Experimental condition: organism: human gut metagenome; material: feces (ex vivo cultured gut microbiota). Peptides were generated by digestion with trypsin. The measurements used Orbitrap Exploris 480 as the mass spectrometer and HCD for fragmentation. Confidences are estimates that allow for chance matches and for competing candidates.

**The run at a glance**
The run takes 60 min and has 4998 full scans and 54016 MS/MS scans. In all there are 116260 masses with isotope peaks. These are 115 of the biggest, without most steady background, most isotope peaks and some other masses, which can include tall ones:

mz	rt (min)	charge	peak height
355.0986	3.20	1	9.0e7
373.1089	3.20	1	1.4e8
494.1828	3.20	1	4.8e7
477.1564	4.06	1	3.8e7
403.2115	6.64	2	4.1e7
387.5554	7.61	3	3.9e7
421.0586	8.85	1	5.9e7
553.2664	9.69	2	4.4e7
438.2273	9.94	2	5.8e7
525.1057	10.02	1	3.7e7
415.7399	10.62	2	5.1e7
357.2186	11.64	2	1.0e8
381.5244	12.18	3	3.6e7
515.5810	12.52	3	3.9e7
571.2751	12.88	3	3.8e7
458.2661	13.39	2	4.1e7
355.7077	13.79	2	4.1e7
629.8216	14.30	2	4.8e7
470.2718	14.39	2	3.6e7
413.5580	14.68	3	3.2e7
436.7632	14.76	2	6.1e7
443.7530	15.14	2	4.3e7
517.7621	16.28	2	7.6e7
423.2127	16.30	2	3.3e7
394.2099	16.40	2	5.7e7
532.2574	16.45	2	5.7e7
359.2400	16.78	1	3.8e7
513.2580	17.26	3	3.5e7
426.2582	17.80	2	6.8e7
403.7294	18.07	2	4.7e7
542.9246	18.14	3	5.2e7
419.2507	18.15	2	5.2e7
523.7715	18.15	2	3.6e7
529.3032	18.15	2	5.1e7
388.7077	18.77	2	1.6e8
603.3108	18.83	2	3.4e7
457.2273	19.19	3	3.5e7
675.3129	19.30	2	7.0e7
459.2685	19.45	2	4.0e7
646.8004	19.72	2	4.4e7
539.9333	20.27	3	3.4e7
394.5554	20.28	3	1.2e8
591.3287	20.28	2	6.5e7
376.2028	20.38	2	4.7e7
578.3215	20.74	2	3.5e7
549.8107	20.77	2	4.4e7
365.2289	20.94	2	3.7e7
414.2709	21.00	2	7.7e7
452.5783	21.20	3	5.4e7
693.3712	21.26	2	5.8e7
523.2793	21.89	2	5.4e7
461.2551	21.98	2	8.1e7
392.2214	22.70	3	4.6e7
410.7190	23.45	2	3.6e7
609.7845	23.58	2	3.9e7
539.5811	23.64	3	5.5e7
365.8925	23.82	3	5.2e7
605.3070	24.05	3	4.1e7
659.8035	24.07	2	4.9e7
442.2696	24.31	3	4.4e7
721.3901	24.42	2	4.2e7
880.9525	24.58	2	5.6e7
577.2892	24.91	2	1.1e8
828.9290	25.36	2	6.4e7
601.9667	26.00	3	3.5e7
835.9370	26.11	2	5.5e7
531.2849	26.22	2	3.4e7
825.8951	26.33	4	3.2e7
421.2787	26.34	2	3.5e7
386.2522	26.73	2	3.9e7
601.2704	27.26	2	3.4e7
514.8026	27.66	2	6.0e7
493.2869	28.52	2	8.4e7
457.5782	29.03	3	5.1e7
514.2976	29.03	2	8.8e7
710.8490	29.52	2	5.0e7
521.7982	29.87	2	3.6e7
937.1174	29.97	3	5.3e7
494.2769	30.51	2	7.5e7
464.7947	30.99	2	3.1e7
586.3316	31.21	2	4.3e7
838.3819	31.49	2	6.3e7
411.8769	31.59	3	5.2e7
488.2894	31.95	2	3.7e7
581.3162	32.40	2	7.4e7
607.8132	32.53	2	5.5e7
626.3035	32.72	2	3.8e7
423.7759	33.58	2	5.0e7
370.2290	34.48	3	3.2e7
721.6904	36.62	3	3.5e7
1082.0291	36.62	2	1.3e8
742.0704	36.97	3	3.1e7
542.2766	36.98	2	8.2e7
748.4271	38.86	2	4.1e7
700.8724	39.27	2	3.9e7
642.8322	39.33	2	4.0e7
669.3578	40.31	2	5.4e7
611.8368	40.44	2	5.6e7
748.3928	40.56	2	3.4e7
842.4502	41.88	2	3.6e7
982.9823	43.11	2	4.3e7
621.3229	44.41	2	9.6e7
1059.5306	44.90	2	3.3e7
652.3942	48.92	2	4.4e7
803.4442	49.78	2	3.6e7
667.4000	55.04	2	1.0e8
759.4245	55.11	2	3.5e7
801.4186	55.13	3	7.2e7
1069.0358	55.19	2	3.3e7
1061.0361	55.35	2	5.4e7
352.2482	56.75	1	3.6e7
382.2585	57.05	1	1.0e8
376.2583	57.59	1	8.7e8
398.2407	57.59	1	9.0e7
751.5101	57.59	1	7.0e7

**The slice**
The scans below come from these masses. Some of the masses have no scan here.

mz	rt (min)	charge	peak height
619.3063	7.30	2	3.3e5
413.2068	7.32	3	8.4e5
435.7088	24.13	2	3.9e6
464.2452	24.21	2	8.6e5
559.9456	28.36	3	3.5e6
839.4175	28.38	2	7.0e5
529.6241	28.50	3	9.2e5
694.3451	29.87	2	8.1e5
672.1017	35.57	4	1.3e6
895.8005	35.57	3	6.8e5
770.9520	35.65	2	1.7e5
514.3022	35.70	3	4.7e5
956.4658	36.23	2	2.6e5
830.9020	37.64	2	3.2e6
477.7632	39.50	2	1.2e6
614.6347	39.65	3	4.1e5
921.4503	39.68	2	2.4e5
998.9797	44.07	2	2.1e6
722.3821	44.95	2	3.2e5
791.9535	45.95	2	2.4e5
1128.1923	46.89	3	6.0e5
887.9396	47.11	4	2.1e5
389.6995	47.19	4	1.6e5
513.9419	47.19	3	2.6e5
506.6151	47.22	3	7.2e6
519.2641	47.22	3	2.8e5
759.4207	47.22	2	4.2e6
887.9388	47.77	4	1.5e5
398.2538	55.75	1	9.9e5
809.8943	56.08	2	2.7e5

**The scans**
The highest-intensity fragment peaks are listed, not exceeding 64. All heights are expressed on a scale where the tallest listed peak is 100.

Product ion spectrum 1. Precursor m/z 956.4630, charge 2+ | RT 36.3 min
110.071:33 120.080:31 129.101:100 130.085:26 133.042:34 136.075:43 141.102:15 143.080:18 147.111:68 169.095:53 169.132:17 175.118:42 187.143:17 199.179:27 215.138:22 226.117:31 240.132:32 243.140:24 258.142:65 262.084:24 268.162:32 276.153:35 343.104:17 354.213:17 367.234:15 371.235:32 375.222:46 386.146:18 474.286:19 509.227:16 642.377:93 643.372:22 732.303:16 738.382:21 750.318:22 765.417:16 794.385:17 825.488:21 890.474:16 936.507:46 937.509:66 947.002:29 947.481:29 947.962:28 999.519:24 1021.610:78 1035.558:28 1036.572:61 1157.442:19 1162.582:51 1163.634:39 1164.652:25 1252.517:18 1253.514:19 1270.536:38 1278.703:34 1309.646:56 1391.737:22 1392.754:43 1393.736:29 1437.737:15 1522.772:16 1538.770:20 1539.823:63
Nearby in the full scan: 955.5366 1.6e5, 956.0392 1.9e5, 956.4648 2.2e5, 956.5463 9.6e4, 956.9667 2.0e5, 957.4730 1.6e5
Peak labels:
147.111	y1 +K
276.153	y2 +E
375.222	y3 +V
474.286	y4 +V
642.377	y6 +PA
999.519	y9 +DEL
1162.582	y10 +Y
1309.646	y11 +F
1437.737	y12 +K
750.318	b6
1157.442	b9 +YDE
1270.536	b10 +L
129.101	y1-H2O
130.085	y1-NH3
258.142	y2-H2O
343.104	b3-H2O
732.303	b6-H2O
1252.517	b10-H2O
1253.514	b10-NH3
268.162	int PAV
120.080	imm. F
133.042	imm. C(cam)
136.075	imm. Y
Putative peptide: EAC(+57.02)NKFYDELPAVVEK [0.99]

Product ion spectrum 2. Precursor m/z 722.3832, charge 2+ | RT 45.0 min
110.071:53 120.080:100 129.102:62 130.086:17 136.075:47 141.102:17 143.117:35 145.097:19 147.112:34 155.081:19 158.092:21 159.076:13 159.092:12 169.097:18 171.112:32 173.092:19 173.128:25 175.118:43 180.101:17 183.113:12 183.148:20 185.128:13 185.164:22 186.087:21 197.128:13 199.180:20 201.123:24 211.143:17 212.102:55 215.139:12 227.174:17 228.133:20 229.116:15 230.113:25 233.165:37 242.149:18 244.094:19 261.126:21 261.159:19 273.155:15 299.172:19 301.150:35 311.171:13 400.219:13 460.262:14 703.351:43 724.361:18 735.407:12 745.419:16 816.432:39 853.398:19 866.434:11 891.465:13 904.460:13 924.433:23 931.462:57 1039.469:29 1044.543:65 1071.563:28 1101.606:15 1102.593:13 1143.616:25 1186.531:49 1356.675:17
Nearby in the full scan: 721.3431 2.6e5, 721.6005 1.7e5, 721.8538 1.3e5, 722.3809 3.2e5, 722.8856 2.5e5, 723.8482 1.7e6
Peak labels:
175.118	y1 +R
460.262	y3 +WV
703.351	y6 +GAD
816.432	y7 +I
931.462	y8 +D
1044.543	y9 +L
1143.616	y10 +V
173.092	b2 +AT
230.113	b3 +G
301.150	b4 +A
400.219	b5 +V
158.092	y1-NH3
155.081	b2-H2O
212.102	b3-H2O
145.097	a2
273.155	a4
228.133	int GAV
242.149	int IGA
244.094	int GAD
159.092	imm. W
Putative peptide: ATGAVLDIGADWVR [0.99]

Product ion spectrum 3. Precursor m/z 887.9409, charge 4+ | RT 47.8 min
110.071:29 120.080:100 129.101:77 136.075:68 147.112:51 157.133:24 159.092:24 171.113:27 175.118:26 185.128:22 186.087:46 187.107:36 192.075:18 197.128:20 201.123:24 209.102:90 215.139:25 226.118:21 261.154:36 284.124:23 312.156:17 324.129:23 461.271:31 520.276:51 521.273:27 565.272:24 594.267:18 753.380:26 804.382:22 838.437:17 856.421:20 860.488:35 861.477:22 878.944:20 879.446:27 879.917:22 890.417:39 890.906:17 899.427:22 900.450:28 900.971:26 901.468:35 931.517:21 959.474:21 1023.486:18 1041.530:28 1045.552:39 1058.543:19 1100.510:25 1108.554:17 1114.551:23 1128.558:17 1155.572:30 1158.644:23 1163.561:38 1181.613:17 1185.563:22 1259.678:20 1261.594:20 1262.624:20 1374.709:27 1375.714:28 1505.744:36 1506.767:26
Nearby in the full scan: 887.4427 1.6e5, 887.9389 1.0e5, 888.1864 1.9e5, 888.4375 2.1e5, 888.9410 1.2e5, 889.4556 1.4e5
Peak labels:
147.112	y1 +K
261.154	y3 +GG
461.271	y5 +SI
860.488	y9
931.517	y10 +A
1045.552	y11 +N
1158.644	y12 +L
1259.678	y13 +T
1374.709	y14 +D
1505.744	y15 +M
753.380	y15++
1041.530	y21++
209.102	b2 +AH
324.129	b3 +D
565.272	b6 +AGL
129.101	y1-H2O
187.107	y2-NH3
1163.561	b12-NH3
804.382	b17-NH3++
890.417	b19-NH3++
171.113	int GL
186.087	int NA
197.128	int TL-H2O
201.123	int SI
215.139	int TL
110.071	imm. H
120.080	imm. F
1375.714	y14 isotope
Putative peptide: AHDAGLKGTLTDNGDGTATFVMDTLNAGDKVSIGGK at M+1 [0.75]; or AHDAGLKGTLTDN(+0.98)GDGTATFVMDTLNAGDKVSIGGK [0.15]
The 1 Da shift has two readings: isotope or deamidation.

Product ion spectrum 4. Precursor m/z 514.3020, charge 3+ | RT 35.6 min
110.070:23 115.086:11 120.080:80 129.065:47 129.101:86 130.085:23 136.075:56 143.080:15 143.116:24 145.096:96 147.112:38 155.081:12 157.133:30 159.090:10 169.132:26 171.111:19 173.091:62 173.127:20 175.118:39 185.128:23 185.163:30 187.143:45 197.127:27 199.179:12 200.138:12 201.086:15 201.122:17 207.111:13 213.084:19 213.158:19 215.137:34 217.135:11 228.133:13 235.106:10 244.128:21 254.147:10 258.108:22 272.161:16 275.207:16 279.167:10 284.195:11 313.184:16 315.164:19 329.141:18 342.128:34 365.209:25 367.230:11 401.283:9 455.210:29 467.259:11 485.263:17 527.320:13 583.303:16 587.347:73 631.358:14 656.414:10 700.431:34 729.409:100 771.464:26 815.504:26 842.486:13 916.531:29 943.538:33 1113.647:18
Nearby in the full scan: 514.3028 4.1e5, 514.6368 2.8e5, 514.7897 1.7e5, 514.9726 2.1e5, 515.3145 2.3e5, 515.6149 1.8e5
Peak labels:
147.112	y1 +K
275.207	y2 +K
729.409	y6
365.209	y6++
842.486	y7 +I
943.538	y8 +T
1113.647	y10 +GI
173.091	b2 +TA
244.128	b3 +A
315.164	b4 +A
485.263	b6 +IG
129.101	y1-H2O
130.085	y1-NH3
155.081	b2-H2O
467.259	b6-H2O
145.096	a2
254.147	int GIT-H2O
272.161	int GIT
284.195	int IGI
313.184	int AAIG
342.128	int PDE
455.210	int IPDE
583.303	int PDELK
Putative peptide: TAAAIGITIPDELKK [0.99]

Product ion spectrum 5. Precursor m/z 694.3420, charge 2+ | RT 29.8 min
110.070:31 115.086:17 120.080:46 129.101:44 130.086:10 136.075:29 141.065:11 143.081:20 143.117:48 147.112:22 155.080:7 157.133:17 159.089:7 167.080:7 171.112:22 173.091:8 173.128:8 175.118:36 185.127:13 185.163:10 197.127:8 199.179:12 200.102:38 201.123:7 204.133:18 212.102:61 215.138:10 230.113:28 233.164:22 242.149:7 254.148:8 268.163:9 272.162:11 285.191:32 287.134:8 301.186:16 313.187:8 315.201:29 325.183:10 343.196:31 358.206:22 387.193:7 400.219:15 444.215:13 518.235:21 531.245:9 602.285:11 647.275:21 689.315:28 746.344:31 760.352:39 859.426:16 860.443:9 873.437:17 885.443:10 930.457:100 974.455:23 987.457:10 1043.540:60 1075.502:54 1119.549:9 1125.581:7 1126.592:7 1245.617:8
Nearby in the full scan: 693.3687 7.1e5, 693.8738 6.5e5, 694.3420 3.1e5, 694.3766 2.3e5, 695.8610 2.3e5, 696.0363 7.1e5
Peak labels:
147.112	y1 +K
204.133	y2 +G
301.186	y3 +P
358.206	y4 +G
518.235	y5 +C(+57.02)
647.275	y6 +E
746.344	y7 +V
859.426	y8 +I
974.455	y9 +D
1075.502	y10 +T
1245.617	y12 +GI
143.081	b2 +AA
200.102	b3 +G
313.187	b4 +I
129.101	y1-H2O
130.086	y1-NH3
115.086	a2
285.191	a4
212.102	int GPG
242.149	int AGI
Putative peptide: AAGITDIVEC(+57.02)GPGK [0.90]
Probable second peptide in the scan: GTAIIGLASASGPDR, charge 2, m/z 693.37; its peaks: y1 175.118, b3 230.113, b4 343.196, y3 387.193, y4 444.215, y5 531.245, y6 602.285, y7 689.315, y8 760.352, y9 873.437, y10 930.457, y11 1043.540

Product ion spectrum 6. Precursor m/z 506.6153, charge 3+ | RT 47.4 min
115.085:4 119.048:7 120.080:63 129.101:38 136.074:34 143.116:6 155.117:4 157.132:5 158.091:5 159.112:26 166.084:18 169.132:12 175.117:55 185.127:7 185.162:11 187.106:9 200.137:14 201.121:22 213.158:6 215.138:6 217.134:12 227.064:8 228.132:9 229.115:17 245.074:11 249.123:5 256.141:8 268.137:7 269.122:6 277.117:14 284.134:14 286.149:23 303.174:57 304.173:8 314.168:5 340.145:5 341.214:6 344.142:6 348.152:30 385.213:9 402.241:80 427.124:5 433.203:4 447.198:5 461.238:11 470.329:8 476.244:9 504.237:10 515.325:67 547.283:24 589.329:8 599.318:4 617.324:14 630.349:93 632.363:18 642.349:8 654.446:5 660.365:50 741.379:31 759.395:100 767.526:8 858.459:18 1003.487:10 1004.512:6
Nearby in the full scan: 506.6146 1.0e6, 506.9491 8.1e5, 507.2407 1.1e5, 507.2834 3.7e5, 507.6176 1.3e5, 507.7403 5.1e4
Peak labels:
175.117	y1 +R
303.174	y2 +Q
402.241	y3 +V
515.325	y4 +L
630.349	y5 +D
759.395	y6 +E
858.459	y7 +V
200.137	b2 +AK
476.244	b4 +FE
547.283	b5 +A
660.365	b6 +L
158.091	y1-NH3
286.149	y2-NH3
385.213	y3-NH3
741.379	y6-H2O
642.349	b6-H2O
599.318	b11-H2O++
157.132	int AL-CO
185.127	int AL
185.162	int LV-CO
201.121	int VE-CO
213.158	int LV
227.064	int ED-H2O
228.132	int VQ
229.115	int VE
245.074	int ED
249.123	int FE-CO
277.117	int FE
314.168	int EAL
341.214	int LVQ
344.142	int VED
348.152	int FEA
461.238	int FEAL
120.080	imm. F
Putative peptide: AKFEALVEDLVQR [0.98]

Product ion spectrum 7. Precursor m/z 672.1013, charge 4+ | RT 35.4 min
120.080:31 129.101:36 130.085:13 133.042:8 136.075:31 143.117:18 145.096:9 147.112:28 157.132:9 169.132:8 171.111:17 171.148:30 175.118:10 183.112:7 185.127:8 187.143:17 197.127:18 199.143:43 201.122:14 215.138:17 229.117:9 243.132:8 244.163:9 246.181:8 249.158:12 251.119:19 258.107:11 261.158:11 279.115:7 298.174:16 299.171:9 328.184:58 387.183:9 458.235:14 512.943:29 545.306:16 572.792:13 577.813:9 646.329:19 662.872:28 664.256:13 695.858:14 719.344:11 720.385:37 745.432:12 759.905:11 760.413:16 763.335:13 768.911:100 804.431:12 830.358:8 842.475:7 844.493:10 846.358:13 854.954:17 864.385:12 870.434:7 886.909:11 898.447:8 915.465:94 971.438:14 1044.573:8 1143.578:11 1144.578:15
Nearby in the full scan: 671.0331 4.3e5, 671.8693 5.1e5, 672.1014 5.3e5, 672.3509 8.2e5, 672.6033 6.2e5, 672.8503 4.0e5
Peak labels:
147.112	y1 +K
246.181	y2 +V
197.127	y3++ +F
261.158	y4++ +Q
662.872	y12++
720.385	y13++ +N(+0.98)
768.911	y14++ +P
512.943	y14+++
804.431	y15++ +A
854.954	y16++ +T
279.115	b2 +MF
763.335	b6
864.385	b7 +T
129.101	y1-H2O
130.085	y1-NH3
759.905	y14-H2O++
251.119	a2
120.080	imm. F
760.413	y14-H2O++ isotope
Putative peptide: MFQQEVTITAPN(+0.98)GLHTRPAAQFVK [0.98]

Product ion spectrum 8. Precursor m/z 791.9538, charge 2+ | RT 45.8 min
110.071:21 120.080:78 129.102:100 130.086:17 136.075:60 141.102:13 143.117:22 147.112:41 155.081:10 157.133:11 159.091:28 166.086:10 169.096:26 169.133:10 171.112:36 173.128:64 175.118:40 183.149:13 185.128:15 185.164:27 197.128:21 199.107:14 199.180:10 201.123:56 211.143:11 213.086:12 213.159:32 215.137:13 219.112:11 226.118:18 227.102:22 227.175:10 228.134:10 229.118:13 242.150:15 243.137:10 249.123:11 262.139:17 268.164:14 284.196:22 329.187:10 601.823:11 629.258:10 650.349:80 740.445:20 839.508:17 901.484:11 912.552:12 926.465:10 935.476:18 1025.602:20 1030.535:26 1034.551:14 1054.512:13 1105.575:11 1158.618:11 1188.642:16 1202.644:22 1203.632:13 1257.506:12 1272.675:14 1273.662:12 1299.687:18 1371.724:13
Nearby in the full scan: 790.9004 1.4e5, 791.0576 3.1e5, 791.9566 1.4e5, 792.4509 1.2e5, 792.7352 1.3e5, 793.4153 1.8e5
Peak labels:
147.112	y1 +K
935.476	y8
1034.551	y9 +V
1202.644	y11 +PA
601.823	y11++
1299.687	y12 +P
650.349	y12++
171.112	b2 +GL
284.196	b3 +L
129.102	y1-H2O
130.086	y1-NH3
143.117	a2
268.164	int PAV
Putative peptide: GLLPPAVSTMELQVK [0.85]

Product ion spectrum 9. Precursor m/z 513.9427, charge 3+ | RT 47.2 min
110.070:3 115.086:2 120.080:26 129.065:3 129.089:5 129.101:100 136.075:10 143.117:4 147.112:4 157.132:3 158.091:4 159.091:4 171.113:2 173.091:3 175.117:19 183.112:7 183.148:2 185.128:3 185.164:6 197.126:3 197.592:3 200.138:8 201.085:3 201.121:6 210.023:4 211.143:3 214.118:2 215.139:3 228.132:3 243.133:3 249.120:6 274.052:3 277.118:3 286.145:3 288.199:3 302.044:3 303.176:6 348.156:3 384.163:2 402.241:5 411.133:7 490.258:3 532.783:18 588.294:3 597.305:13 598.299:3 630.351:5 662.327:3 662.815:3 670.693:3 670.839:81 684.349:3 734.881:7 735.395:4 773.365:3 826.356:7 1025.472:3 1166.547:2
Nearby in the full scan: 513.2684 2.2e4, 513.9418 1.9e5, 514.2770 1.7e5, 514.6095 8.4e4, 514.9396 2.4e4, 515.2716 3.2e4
Relative to scan 6, this peptide measures about 21.98 Da heavier. The peaks in common include that scan's b2, y1, y2, y3 and y5.
Peak labels:
175.117	y1 +R
303.176	y2 +Q
402.241	y3 +V
630.351	y5 +DL
532.783	y9++
597.305	y10++ +E
670.839	y11++ +F
734.881	y12++ +K
490.258	y12+++
200.138	b2 +AK
1025.472	b9
158.091	y1-NH3
286.145	y2-NH3
588.294	y10-H2O++
662.327	y11-NH3++
183.112	b2-NH3
157.132	int AL-CO
173.091	int EA-CO
185.128	int AL
201.085	int EA
228.132	int VQ
249.120	int FE-CO
277.118	int FE
120.080	imm. F
Putative peptide: AKFEALVEDLVQR plus a sodium ion in place of a proton (+21.982 Da), site not determined [0.90]

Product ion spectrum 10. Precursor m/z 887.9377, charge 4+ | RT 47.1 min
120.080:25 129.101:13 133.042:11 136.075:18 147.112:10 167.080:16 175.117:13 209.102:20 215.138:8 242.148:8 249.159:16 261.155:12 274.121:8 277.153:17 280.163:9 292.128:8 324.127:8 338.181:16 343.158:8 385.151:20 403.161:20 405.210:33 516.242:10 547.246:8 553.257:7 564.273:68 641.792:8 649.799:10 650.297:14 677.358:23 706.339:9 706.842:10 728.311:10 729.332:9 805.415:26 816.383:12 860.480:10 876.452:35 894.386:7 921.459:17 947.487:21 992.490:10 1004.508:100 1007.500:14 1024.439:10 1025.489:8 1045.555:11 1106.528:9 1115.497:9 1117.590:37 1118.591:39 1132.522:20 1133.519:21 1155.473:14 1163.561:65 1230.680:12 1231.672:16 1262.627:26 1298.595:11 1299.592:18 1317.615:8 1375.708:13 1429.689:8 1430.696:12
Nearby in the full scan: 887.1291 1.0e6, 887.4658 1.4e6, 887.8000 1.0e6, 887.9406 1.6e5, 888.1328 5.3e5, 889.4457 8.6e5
Peak labels:
147.112	y1 +K
261.155	y3 +GG
860.480	y9
1045.555	y11 +NA
876.452	y17++
209.102	b2 +AH
324.127	b3 +D
129.101	y1-H2O
1004.508	y20-NH3++
338.181	b7-H2O++
947.487	b10-NH3
1163.561	b12-NH3
242.148	int AGL
120.080	imm. F
Putative peptide: AHDAGLKGTLTDN(+0.98)GDGTATFVMDTLNAGDKVSIGGK [0.35]; or AHDAGLKGTLTDNGDGTATFVMDTLNAGDKVSIGGK at M+1 [0.20]
The 1 Da shift has two readings: isotope or deamidation.

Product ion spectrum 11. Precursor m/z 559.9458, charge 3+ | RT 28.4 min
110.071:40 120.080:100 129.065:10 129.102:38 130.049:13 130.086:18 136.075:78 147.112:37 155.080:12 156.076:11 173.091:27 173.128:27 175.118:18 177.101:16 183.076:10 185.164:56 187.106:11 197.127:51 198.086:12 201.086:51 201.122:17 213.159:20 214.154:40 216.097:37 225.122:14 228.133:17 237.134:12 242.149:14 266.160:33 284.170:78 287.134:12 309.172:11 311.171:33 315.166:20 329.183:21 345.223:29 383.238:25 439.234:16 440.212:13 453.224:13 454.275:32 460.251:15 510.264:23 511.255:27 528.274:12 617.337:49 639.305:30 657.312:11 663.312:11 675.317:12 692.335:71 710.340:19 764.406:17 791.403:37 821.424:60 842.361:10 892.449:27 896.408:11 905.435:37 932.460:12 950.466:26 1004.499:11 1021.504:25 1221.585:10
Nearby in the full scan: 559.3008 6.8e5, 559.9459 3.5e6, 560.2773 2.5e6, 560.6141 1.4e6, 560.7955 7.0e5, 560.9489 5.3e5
Peak labels:
147.112	y1 +K
284.170	y2 +H
383.238	y3 +V
454.275	y4 +A
617.337	y5 +Y
309.172	y5++
764.406	y6 +F
821.424	y7 +G
950.466	y8 +E
1021.504	y9 +A
511.255	y9++
1221.585	y11 +AE
242.149	b2 +QL
329.183	b3 +S
528.274	b5 +QA
657.312	b6 +E
129.102	y1-H2O
130.086	y1-NH3
266.160	y2-H2O
932.460	y8-H2O
225.122	b2-NH3
311.171	b3-H2O
440.212	b4-NH3
510.264	b5-H2O
639.305	b6-H2O
710.340	b7-H2O
896.408	b9-H2O
214.154	a2
173.091	int AE-CO
173.128	int LS-CO
183.076	int AE-H2O
198.086	int SQ-H2O
201.086	int AE
201.122	int LS
216.097	int SQ
237.134	int VH
287.134	int SQA
110.071	imm. H
120.080	imm. F
136.075	imm. Y
Putative peptide: QLSQAEAEGFYAVHK [0.99]

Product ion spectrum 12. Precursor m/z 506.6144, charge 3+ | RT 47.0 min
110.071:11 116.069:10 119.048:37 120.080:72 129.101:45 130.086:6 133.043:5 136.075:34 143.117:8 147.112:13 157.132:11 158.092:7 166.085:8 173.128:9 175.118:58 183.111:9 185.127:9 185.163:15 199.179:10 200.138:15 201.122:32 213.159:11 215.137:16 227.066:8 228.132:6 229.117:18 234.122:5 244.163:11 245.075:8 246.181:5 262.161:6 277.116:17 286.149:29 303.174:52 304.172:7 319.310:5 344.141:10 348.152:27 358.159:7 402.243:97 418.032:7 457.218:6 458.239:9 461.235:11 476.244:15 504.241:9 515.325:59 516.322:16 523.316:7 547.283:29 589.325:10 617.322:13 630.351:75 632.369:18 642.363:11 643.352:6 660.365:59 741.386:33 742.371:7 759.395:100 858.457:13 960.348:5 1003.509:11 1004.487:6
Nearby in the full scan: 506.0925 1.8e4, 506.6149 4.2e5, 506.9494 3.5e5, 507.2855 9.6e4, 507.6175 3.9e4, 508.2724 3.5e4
The same precursor as scan 6 and at about the same time. Shared peaks include scan 6's b6, y1, y2, y3, y4, y5, y6 and y7.
Peak labels:
175.118	y1 +R
303.174	y2 +Q
402.243	y3 +V
515.325	y4 +L
630.351	y5 +D
759.395	y6 +E
858.457	y7 +V
200.138	b2 +AK
476.244	b4 +FE
547.283	b5 +A
660.365	b6 +L
1003.509	b9 +VED
158.092	y1-NH3
286.149	y2-NH3
741.386	y6-H2O
742.371	y6-NH3
183.111	b2-NH3
458.239	b4-H2O
642.363	b6-H2O
632.369	a6
157.132	int AL-CO
185.127	int AL
185.163	int LV-CO
201.122	int VE-CO
213.159	int LV
227.066	int ED-H2O
228.132	int VQ
229.117	int VE
245.075	int ED
277.116	int FE
344.141	int VED
348.152	int FEA
358.159	int EDL
461.235	int FEAL
120.080	imm. F
Putative peptide: AKFEALVEDLVQR [0.99]

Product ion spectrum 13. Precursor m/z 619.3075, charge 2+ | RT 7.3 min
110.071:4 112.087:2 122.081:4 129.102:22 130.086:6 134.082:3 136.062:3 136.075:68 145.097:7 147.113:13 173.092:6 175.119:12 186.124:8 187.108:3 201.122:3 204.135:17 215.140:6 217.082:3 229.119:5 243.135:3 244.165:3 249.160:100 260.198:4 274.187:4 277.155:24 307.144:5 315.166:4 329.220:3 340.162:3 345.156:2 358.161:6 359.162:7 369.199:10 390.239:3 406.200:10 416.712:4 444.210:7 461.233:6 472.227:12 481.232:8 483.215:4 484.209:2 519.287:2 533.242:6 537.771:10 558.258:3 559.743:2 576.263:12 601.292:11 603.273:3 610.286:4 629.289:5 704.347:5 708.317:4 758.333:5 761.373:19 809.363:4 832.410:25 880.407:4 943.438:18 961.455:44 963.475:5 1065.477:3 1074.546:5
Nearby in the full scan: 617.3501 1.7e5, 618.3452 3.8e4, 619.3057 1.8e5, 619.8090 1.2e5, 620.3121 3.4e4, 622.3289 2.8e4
Peak labels:
147.113	y1 +K
204.135	y2 +G
461.233	y4 +QQ(+0.98)
576.263	y5 +D
704.347	y6 +K
761.373	y7 +G
832.410	y8 +A
416.712	y8++
961.455	y9 +E
481.232	y9++
1074.546	y10 +I
537.771	y10++
277.155	b2 +YI
406.200	b3 +E
129.102	y1-H2O
130.086	y1-NH3
186.124	y2-H2O
187.108	y2-NH3
315.166	y3-H2O
444.210	y4-NH3
558.258	y5-H2O
943.438	y9-H2O
472.227	y9-H2O++
249.160	a2
215.140	int IE-CO
243.135	int IE
136.075	imm. Y
Putative peptide: YIEAGKDQQ(+0.98)GK [0.80]; or YIEAGKDQ(+0.98)QGK [0.20]
Same sequence; the site is what is uncertain.

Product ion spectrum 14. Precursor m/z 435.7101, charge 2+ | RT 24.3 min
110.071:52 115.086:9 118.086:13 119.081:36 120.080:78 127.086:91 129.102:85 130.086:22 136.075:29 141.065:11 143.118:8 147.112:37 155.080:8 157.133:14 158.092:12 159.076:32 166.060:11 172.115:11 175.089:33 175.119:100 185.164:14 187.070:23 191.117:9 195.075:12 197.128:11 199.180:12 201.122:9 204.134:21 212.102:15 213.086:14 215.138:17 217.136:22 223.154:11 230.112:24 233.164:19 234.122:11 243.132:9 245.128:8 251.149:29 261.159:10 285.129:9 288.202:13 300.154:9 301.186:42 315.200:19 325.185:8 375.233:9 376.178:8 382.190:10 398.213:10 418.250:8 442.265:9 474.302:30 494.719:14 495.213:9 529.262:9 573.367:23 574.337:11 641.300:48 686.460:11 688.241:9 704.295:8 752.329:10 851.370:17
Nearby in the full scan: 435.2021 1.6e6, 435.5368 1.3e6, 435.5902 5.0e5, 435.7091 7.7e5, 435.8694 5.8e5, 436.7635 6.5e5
Peak labels: -
Putative peptide: unassigned

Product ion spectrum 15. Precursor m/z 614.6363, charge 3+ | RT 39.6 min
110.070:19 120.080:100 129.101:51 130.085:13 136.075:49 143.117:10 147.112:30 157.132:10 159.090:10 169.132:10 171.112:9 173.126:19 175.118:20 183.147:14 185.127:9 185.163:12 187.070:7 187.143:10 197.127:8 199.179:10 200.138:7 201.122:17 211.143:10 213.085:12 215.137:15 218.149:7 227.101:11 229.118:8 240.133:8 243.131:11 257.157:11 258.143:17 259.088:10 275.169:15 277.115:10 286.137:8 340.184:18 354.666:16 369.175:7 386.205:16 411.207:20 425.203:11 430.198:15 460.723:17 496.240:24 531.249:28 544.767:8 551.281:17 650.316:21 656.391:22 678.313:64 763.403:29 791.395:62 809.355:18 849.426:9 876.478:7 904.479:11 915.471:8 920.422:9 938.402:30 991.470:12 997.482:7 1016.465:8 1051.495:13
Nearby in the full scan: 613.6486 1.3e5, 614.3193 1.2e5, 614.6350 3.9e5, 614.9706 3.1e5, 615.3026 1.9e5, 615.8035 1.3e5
Peak labels:
147.112	y1 +K
275.169	y2 +Q
551.281	y4 +FE
809.355	y6 +EE
938.402	y7 +E
1051.495	y8 +I
430.198	b4
531.249	b5 +T
678.313	b6 +F
791.395	b7 +L
904.479	b8 +I
129.101	y1-H2O
130.085	y1-NH3
257.157	y2-H2O
258.143	y2-NH3
386.205	y3-H2O
650.316	a6
763.403	a7
215.137	int IE-CO
243.131	int IE
259.088	int EE
277.115	int EF
120.080	imm. F
Putative peptide: RGTDTFLIEEEFEQK [0.99]

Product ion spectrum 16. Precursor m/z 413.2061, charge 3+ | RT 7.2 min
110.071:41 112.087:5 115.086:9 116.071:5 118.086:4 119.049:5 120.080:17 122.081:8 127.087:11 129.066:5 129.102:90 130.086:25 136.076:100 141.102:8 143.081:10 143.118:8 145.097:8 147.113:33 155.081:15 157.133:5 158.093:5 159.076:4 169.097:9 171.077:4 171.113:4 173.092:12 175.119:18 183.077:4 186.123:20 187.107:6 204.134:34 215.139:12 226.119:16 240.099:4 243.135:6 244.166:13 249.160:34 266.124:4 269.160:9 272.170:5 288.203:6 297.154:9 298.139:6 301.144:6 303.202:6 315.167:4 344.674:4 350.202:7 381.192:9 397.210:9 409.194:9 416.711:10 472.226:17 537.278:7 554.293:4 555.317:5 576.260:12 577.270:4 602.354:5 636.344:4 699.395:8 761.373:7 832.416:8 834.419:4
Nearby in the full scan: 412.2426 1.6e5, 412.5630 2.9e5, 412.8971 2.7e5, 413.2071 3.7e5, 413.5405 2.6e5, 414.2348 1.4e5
Peak labels:
147.113	y1 +K
204.134	y2 +G
576.260	y5 +DQQ(+0.98)
761.373	y7 +GK
381.192	y7++
832.416	y8 +A
416.711	y8++
129.102	y1-H2O
130.086	y1-NH3
186.123	y2-H2O
187.107	y2-NH3
315.167	y3-H2O
472.226	y9-H2O++
249.160	a2
136.076	imm. Y
Putative peptide: YIEAGKDQQ(+0.98)GK [0.55]; or YIEAGKDQ(+0.98)QGK [0.45]
Same sequence; the site is what is uncertain.

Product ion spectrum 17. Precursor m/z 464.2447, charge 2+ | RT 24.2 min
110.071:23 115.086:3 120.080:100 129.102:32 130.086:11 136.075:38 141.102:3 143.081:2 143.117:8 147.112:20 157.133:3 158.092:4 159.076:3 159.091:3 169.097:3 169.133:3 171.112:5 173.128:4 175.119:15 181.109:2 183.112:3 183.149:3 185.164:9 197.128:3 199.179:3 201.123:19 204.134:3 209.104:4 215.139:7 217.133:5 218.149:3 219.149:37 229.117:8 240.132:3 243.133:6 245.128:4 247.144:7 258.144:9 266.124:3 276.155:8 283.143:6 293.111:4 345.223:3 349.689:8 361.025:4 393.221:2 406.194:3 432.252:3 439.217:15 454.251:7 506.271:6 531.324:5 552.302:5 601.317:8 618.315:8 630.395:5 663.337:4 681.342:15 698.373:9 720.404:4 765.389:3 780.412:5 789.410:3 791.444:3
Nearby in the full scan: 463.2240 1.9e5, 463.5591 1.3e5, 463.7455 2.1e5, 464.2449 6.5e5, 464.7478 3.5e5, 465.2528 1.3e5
Peak labels:
147.112	y1 +K
439.217	y3 +EY
552.302	y4 +I
681.342	y5 +E
247.144	b2 +VF
618.315	b5 +EIE
129.102	y1-H2O
130.086	y1-NH3
663.337	y5-H2O
406.194	y6-NH3++
219.149	a2
215.139	int EI-CO
243.133	int EI
293.111	int EY
120.080	imm. F
136.075	imm. Y
Putative peptide: VFEIEYK [0.70]

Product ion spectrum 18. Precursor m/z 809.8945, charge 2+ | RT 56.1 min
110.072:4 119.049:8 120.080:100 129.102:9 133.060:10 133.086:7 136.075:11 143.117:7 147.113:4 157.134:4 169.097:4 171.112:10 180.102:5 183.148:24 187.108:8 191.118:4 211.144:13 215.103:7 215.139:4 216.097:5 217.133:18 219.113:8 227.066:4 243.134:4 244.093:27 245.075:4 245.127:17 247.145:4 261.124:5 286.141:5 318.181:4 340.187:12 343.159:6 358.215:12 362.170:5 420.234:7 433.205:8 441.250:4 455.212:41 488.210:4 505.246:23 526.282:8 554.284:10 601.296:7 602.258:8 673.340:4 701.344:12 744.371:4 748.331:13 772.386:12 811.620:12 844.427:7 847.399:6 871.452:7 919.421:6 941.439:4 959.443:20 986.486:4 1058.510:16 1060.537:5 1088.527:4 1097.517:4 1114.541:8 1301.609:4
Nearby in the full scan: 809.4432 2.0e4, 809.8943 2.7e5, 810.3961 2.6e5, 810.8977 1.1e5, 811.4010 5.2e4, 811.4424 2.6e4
Peak labels: -
Putative peptide: no peptide assigned

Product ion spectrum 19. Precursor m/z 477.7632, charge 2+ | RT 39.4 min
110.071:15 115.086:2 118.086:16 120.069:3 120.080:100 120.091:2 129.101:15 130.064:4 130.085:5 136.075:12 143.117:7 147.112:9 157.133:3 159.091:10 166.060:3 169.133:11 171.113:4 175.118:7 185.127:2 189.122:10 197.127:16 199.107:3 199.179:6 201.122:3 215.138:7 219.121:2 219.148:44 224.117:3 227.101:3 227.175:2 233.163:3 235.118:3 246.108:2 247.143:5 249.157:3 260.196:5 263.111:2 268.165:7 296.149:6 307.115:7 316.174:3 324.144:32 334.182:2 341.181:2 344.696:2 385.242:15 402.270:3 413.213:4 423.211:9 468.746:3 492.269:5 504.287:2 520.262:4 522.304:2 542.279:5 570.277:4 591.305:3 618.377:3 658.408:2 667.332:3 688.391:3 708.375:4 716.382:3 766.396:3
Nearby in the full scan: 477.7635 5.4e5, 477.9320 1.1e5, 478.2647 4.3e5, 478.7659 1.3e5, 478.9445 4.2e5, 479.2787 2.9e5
Peak labels:
118.086	y1 +V
189.122	y2 +A
385.242	y4 +PV
522.304	y5 +H
708.375	y6 +W
247.143	b2 +FV
570.277	b4 +WH
667.332	b5 +P
766.396	b6 +V
171.113	y2-H2O
219.148	a2
169.133	int PV-CO
197.127	int PV
235.118	int HP
268.165	int PVA
296.149	int WH-CO
324.144	int WH
423.211	int VWH
520.262	int VWHP
110.071	imm. H
120.080	imm. F
159.091	imm. W
Putative peptide: FVWHPVAV [0.99]

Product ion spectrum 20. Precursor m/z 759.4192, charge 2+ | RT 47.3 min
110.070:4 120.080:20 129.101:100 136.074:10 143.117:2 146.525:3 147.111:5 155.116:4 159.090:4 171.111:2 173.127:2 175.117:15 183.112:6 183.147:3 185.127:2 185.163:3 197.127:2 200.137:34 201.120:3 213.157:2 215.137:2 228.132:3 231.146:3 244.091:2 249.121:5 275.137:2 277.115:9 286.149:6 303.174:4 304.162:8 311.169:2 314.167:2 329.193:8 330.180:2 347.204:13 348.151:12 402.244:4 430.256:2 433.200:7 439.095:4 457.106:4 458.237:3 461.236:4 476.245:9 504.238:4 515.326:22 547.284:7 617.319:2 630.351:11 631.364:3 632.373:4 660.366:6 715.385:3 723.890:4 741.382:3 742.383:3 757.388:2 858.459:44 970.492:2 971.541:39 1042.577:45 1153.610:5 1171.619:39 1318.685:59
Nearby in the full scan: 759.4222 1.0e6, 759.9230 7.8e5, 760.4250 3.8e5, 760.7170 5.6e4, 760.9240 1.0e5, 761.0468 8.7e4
Same neutral mass as scan 6, at another charge and at about the same time. Recurring here: that scan's b5, b6, y1, y2, y3, y4, y5 and y7.
Peak labels:
175.117	y1 +R
303.174	y2 +Q
402.244	y3 +V
515.326	y4 +L
630.351	y5 +D
858.459	y7 +VE
971.541	y8 +L
1042.577	y9 +A
1171.619	y10 +E
1318.685	y11 +F
723.890	y12++ +K
200.137	b2 +AK
347.204	b3 +F
476.245	b4 +E
547.284	b5 +A
660.366	b6 +L
286.149	y2-NH3
741.382	y6-H2O
1153.610	y10-H2O
715.385	y12-NH3++
183.112	b2-NH3
329.193	b3-H2O
330.180	b3-NH3
458.237	b4-H2O
632.373	a6
185.127	int AL
185.163	int LV-CO
213.157	int LV
228.132	int VQ
249.121	int FE-CO
277.115	int FE
314.167	int EAL
348.151	int FEA
461.236	int FEAL
120.080	imm. F
Putative peptide: AKFEALVEDLVQR [0.99]

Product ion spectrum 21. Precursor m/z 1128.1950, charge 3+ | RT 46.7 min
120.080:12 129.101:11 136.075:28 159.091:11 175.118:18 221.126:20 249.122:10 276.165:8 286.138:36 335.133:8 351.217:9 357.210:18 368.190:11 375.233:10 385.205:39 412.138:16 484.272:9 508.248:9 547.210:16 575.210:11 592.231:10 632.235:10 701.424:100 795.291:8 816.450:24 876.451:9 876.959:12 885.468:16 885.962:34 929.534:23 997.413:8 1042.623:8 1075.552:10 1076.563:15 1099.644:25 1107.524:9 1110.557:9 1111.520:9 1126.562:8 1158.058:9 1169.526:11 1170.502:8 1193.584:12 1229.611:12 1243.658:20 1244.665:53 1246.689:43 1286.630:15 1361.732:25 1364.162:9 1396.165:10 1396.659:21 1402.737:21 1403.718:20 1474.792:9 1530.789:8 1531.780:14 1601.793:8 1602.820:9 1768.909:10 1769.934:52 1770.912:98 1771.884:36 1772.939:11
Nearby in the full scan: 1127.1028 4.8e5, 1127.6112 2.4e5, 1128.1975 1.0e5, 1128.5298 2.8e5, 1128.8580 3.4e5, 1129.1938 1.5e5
Peak labels: -
Putative peptide: unassigned

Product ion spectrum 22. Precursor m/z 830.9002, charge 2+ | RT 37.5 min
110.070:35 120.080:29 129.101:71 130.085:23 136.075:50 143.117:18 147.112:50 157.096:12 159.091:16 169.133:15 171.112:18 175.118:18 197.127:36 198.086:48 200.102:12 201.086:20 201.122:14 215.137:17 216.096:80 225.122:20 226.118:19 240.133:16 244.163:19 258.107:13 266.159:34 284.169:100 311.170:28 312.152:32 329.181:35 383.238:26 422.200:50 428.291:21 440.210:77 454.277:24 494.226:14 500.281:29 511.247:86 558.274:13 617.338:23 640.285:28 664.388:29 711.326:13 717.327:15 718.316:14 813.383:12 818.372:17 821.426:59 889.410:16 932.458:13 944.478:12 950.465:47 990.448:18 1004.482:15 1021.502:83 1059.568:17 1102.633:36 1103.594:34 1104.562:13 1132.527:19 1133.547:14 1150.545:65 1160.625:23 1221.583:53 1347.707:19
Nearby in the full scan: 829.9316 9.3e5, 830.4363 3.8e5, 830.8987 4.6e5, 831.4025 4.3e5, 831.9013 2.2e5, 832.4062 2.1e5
Relative to scan 11, the neutral mass is about 17.03 Da lighter. Recurring here: scan 11's y2, y3, y4, y5, y7, y8, y9 and y11. Shifted by that mass: that scan's b2 to 225.122, b3 to 312.152, b5 to 511.247, b6 to 640.285.
Peak labels:
147.112	y1 +K
284.169	y2 +H
383.238	y3 +V
454.277	y4 +A
617.338	y5 +Y
821.426	y7 +GF
950.465	y8 +E
1021.502	y9 +A
1150.545	y10 +E
1221.583	y11 +A
225.122	b2 +(-17.03)-QL
312.152	b3 +S
440.210	b4 +Q
511.247	b5 +A
640.285	b6 +E
711.326	b7 +A
129.101	y1-H2O
130.085	y1-NH3
266.159	y2-H2O
932.458	y8-H2O
1004.482	y9-NH3
1132.527	y10-H2O
422.200	b4-H2O
494.226	b5-NH3
197.127	a2
143.117	int AV-CO
171.112	int AV
198.086	int SQ-H2O
200.102	int QA
201.086	int AE
201.122	int LS
216.096	int SQ
258.107	int AEG
311.170	int LSQ-H2O
329.181	int LSQ
110.070	imm. H
120.080	imm. F
136.075	imm. Y
Putative peptide: (-17.03)-QLSQAEAEGFYAVHK [0.99]

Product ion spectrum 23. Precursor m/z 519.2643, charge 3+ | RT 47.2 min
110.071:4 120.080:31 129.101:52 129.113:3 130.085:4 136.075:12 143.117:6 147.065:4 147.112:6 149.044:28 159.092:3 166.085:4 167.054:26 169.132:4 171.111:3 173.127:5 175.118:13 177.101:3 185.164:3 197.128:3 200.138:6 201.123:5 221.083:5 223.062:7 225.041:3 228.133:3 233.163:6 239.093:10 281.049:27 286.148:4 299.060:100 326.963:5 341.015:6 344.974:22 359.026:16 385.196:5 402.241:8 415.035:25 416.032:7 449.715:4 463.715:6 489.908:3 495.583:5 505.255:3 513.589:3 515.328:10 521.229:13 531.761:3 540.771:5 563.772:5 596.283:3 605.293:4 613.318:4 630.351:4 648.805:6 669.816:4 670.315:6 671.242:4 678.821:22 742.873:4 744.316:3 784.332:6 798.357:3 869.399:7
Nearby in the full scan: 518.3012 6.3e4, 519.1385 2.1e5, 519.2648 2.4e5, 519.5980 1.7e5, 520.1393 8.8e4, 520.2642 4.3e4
Relative to scan 6, the neutral mass is about 37.95 Da heavier. The peaks in common include that scan's b2, y1, y3, y4 and y5.
Peak labels:
175.118	y1 +R
402.241	y3 +VQ
515.328	y4 +L
630.351	y5 +D
505.255	y8++ +LVE(+37.95)
540.771	y9++ +A
605.293	y10++ +E
678.821	y11++ +F
742.873	y12++ +K
495.583	y12+++
200.138	b2 +AK
463.715	b8++
521.229	b9++ +D
286.148	y2-NH3
613.318	y5-NH3
531.761	y9-H2O++
596.283	y10-H2O++
669.816	y11-H2O++
670.315	y11-NH3++
513.589	parent-NH3+++
120.080	imm. F
129.113	imm. R
Putative peptide: AKFEALVEDLVQR plus a calcium ion in place of two protons (+37.947 Da), site not determined [0.90]

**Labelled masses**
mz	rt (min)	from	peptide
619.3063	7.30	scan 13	YIEAGKDQQ(+0.98)GK (site uncertain)
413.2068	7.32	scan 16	YIEAGKDQQ(+0.98)GK (site uncertain)
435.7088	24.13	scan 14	unlabelled
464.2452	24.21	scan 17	VFEIEYK (uncertain)
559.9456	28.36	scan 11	QLSQAEAEGFYAVHK
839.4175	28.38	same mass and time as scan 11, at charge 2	QLSQAEAEGFYAVHK
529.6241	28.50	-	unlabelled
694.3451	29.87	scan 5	AAGITDIVEC(+57.02)GPGK
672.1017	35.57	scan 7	MFQQEVTITAPN(+0.98)GLHTRPAAQFVK
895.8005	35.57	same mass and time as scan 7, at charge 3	MFQQEVTITAPN(+0.98)GLHTRPAAQFVK
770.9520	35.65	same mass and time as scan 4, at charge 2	TAAAIGITIPDELKK
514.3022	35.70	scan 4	TAAAIGITIPDELKK
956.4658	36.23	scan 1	EAC(+57.02)NKFYDELPAVVEK
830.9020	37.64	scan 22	(-17.03)-QLSQAEAEGFYAVHK
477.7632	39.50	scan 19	FVWHPVAV
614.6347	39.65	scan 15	RGTDTFLIEEEFEQK
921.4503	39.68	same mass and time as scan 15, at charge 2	RGTDTFLIEEEFEQK
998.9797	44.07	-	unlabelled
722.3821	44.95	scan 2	ATGAVLDIGADWVR
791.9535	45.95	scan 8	GLLPPAVSTMELQVK
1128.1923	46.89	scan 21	unlabelled
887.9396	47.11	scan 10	AHDAGLKGTLTDN(+0.98)GDGTATFVMDTLNAGDKVSIGGK (only a guess)
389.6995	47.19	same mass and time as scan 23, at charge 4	AKFEALVEDLVQR + a calcium ion in place of two protons (+37.947 Da) (site open)
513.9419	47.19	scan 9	AKFEALVEDLVQR and a sodium ion in place of a proton (+21.982 Da), position not fixed by the fragments
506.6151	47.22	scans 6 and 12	AKFEALVEDLVQR
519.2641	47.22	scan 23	AKFEALVEDLVQR + a calcium ion in place of two protons (+37.947 Da) (site open)
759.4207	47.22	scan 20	AKFEALVEDLVQR
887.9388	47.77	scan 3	AHDAGLKGTLTDNGDGTATFVMDTLNAGDKVSIGGK at M+1 (uncertain)
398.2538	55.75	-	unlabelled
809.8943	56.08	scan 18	unlabelled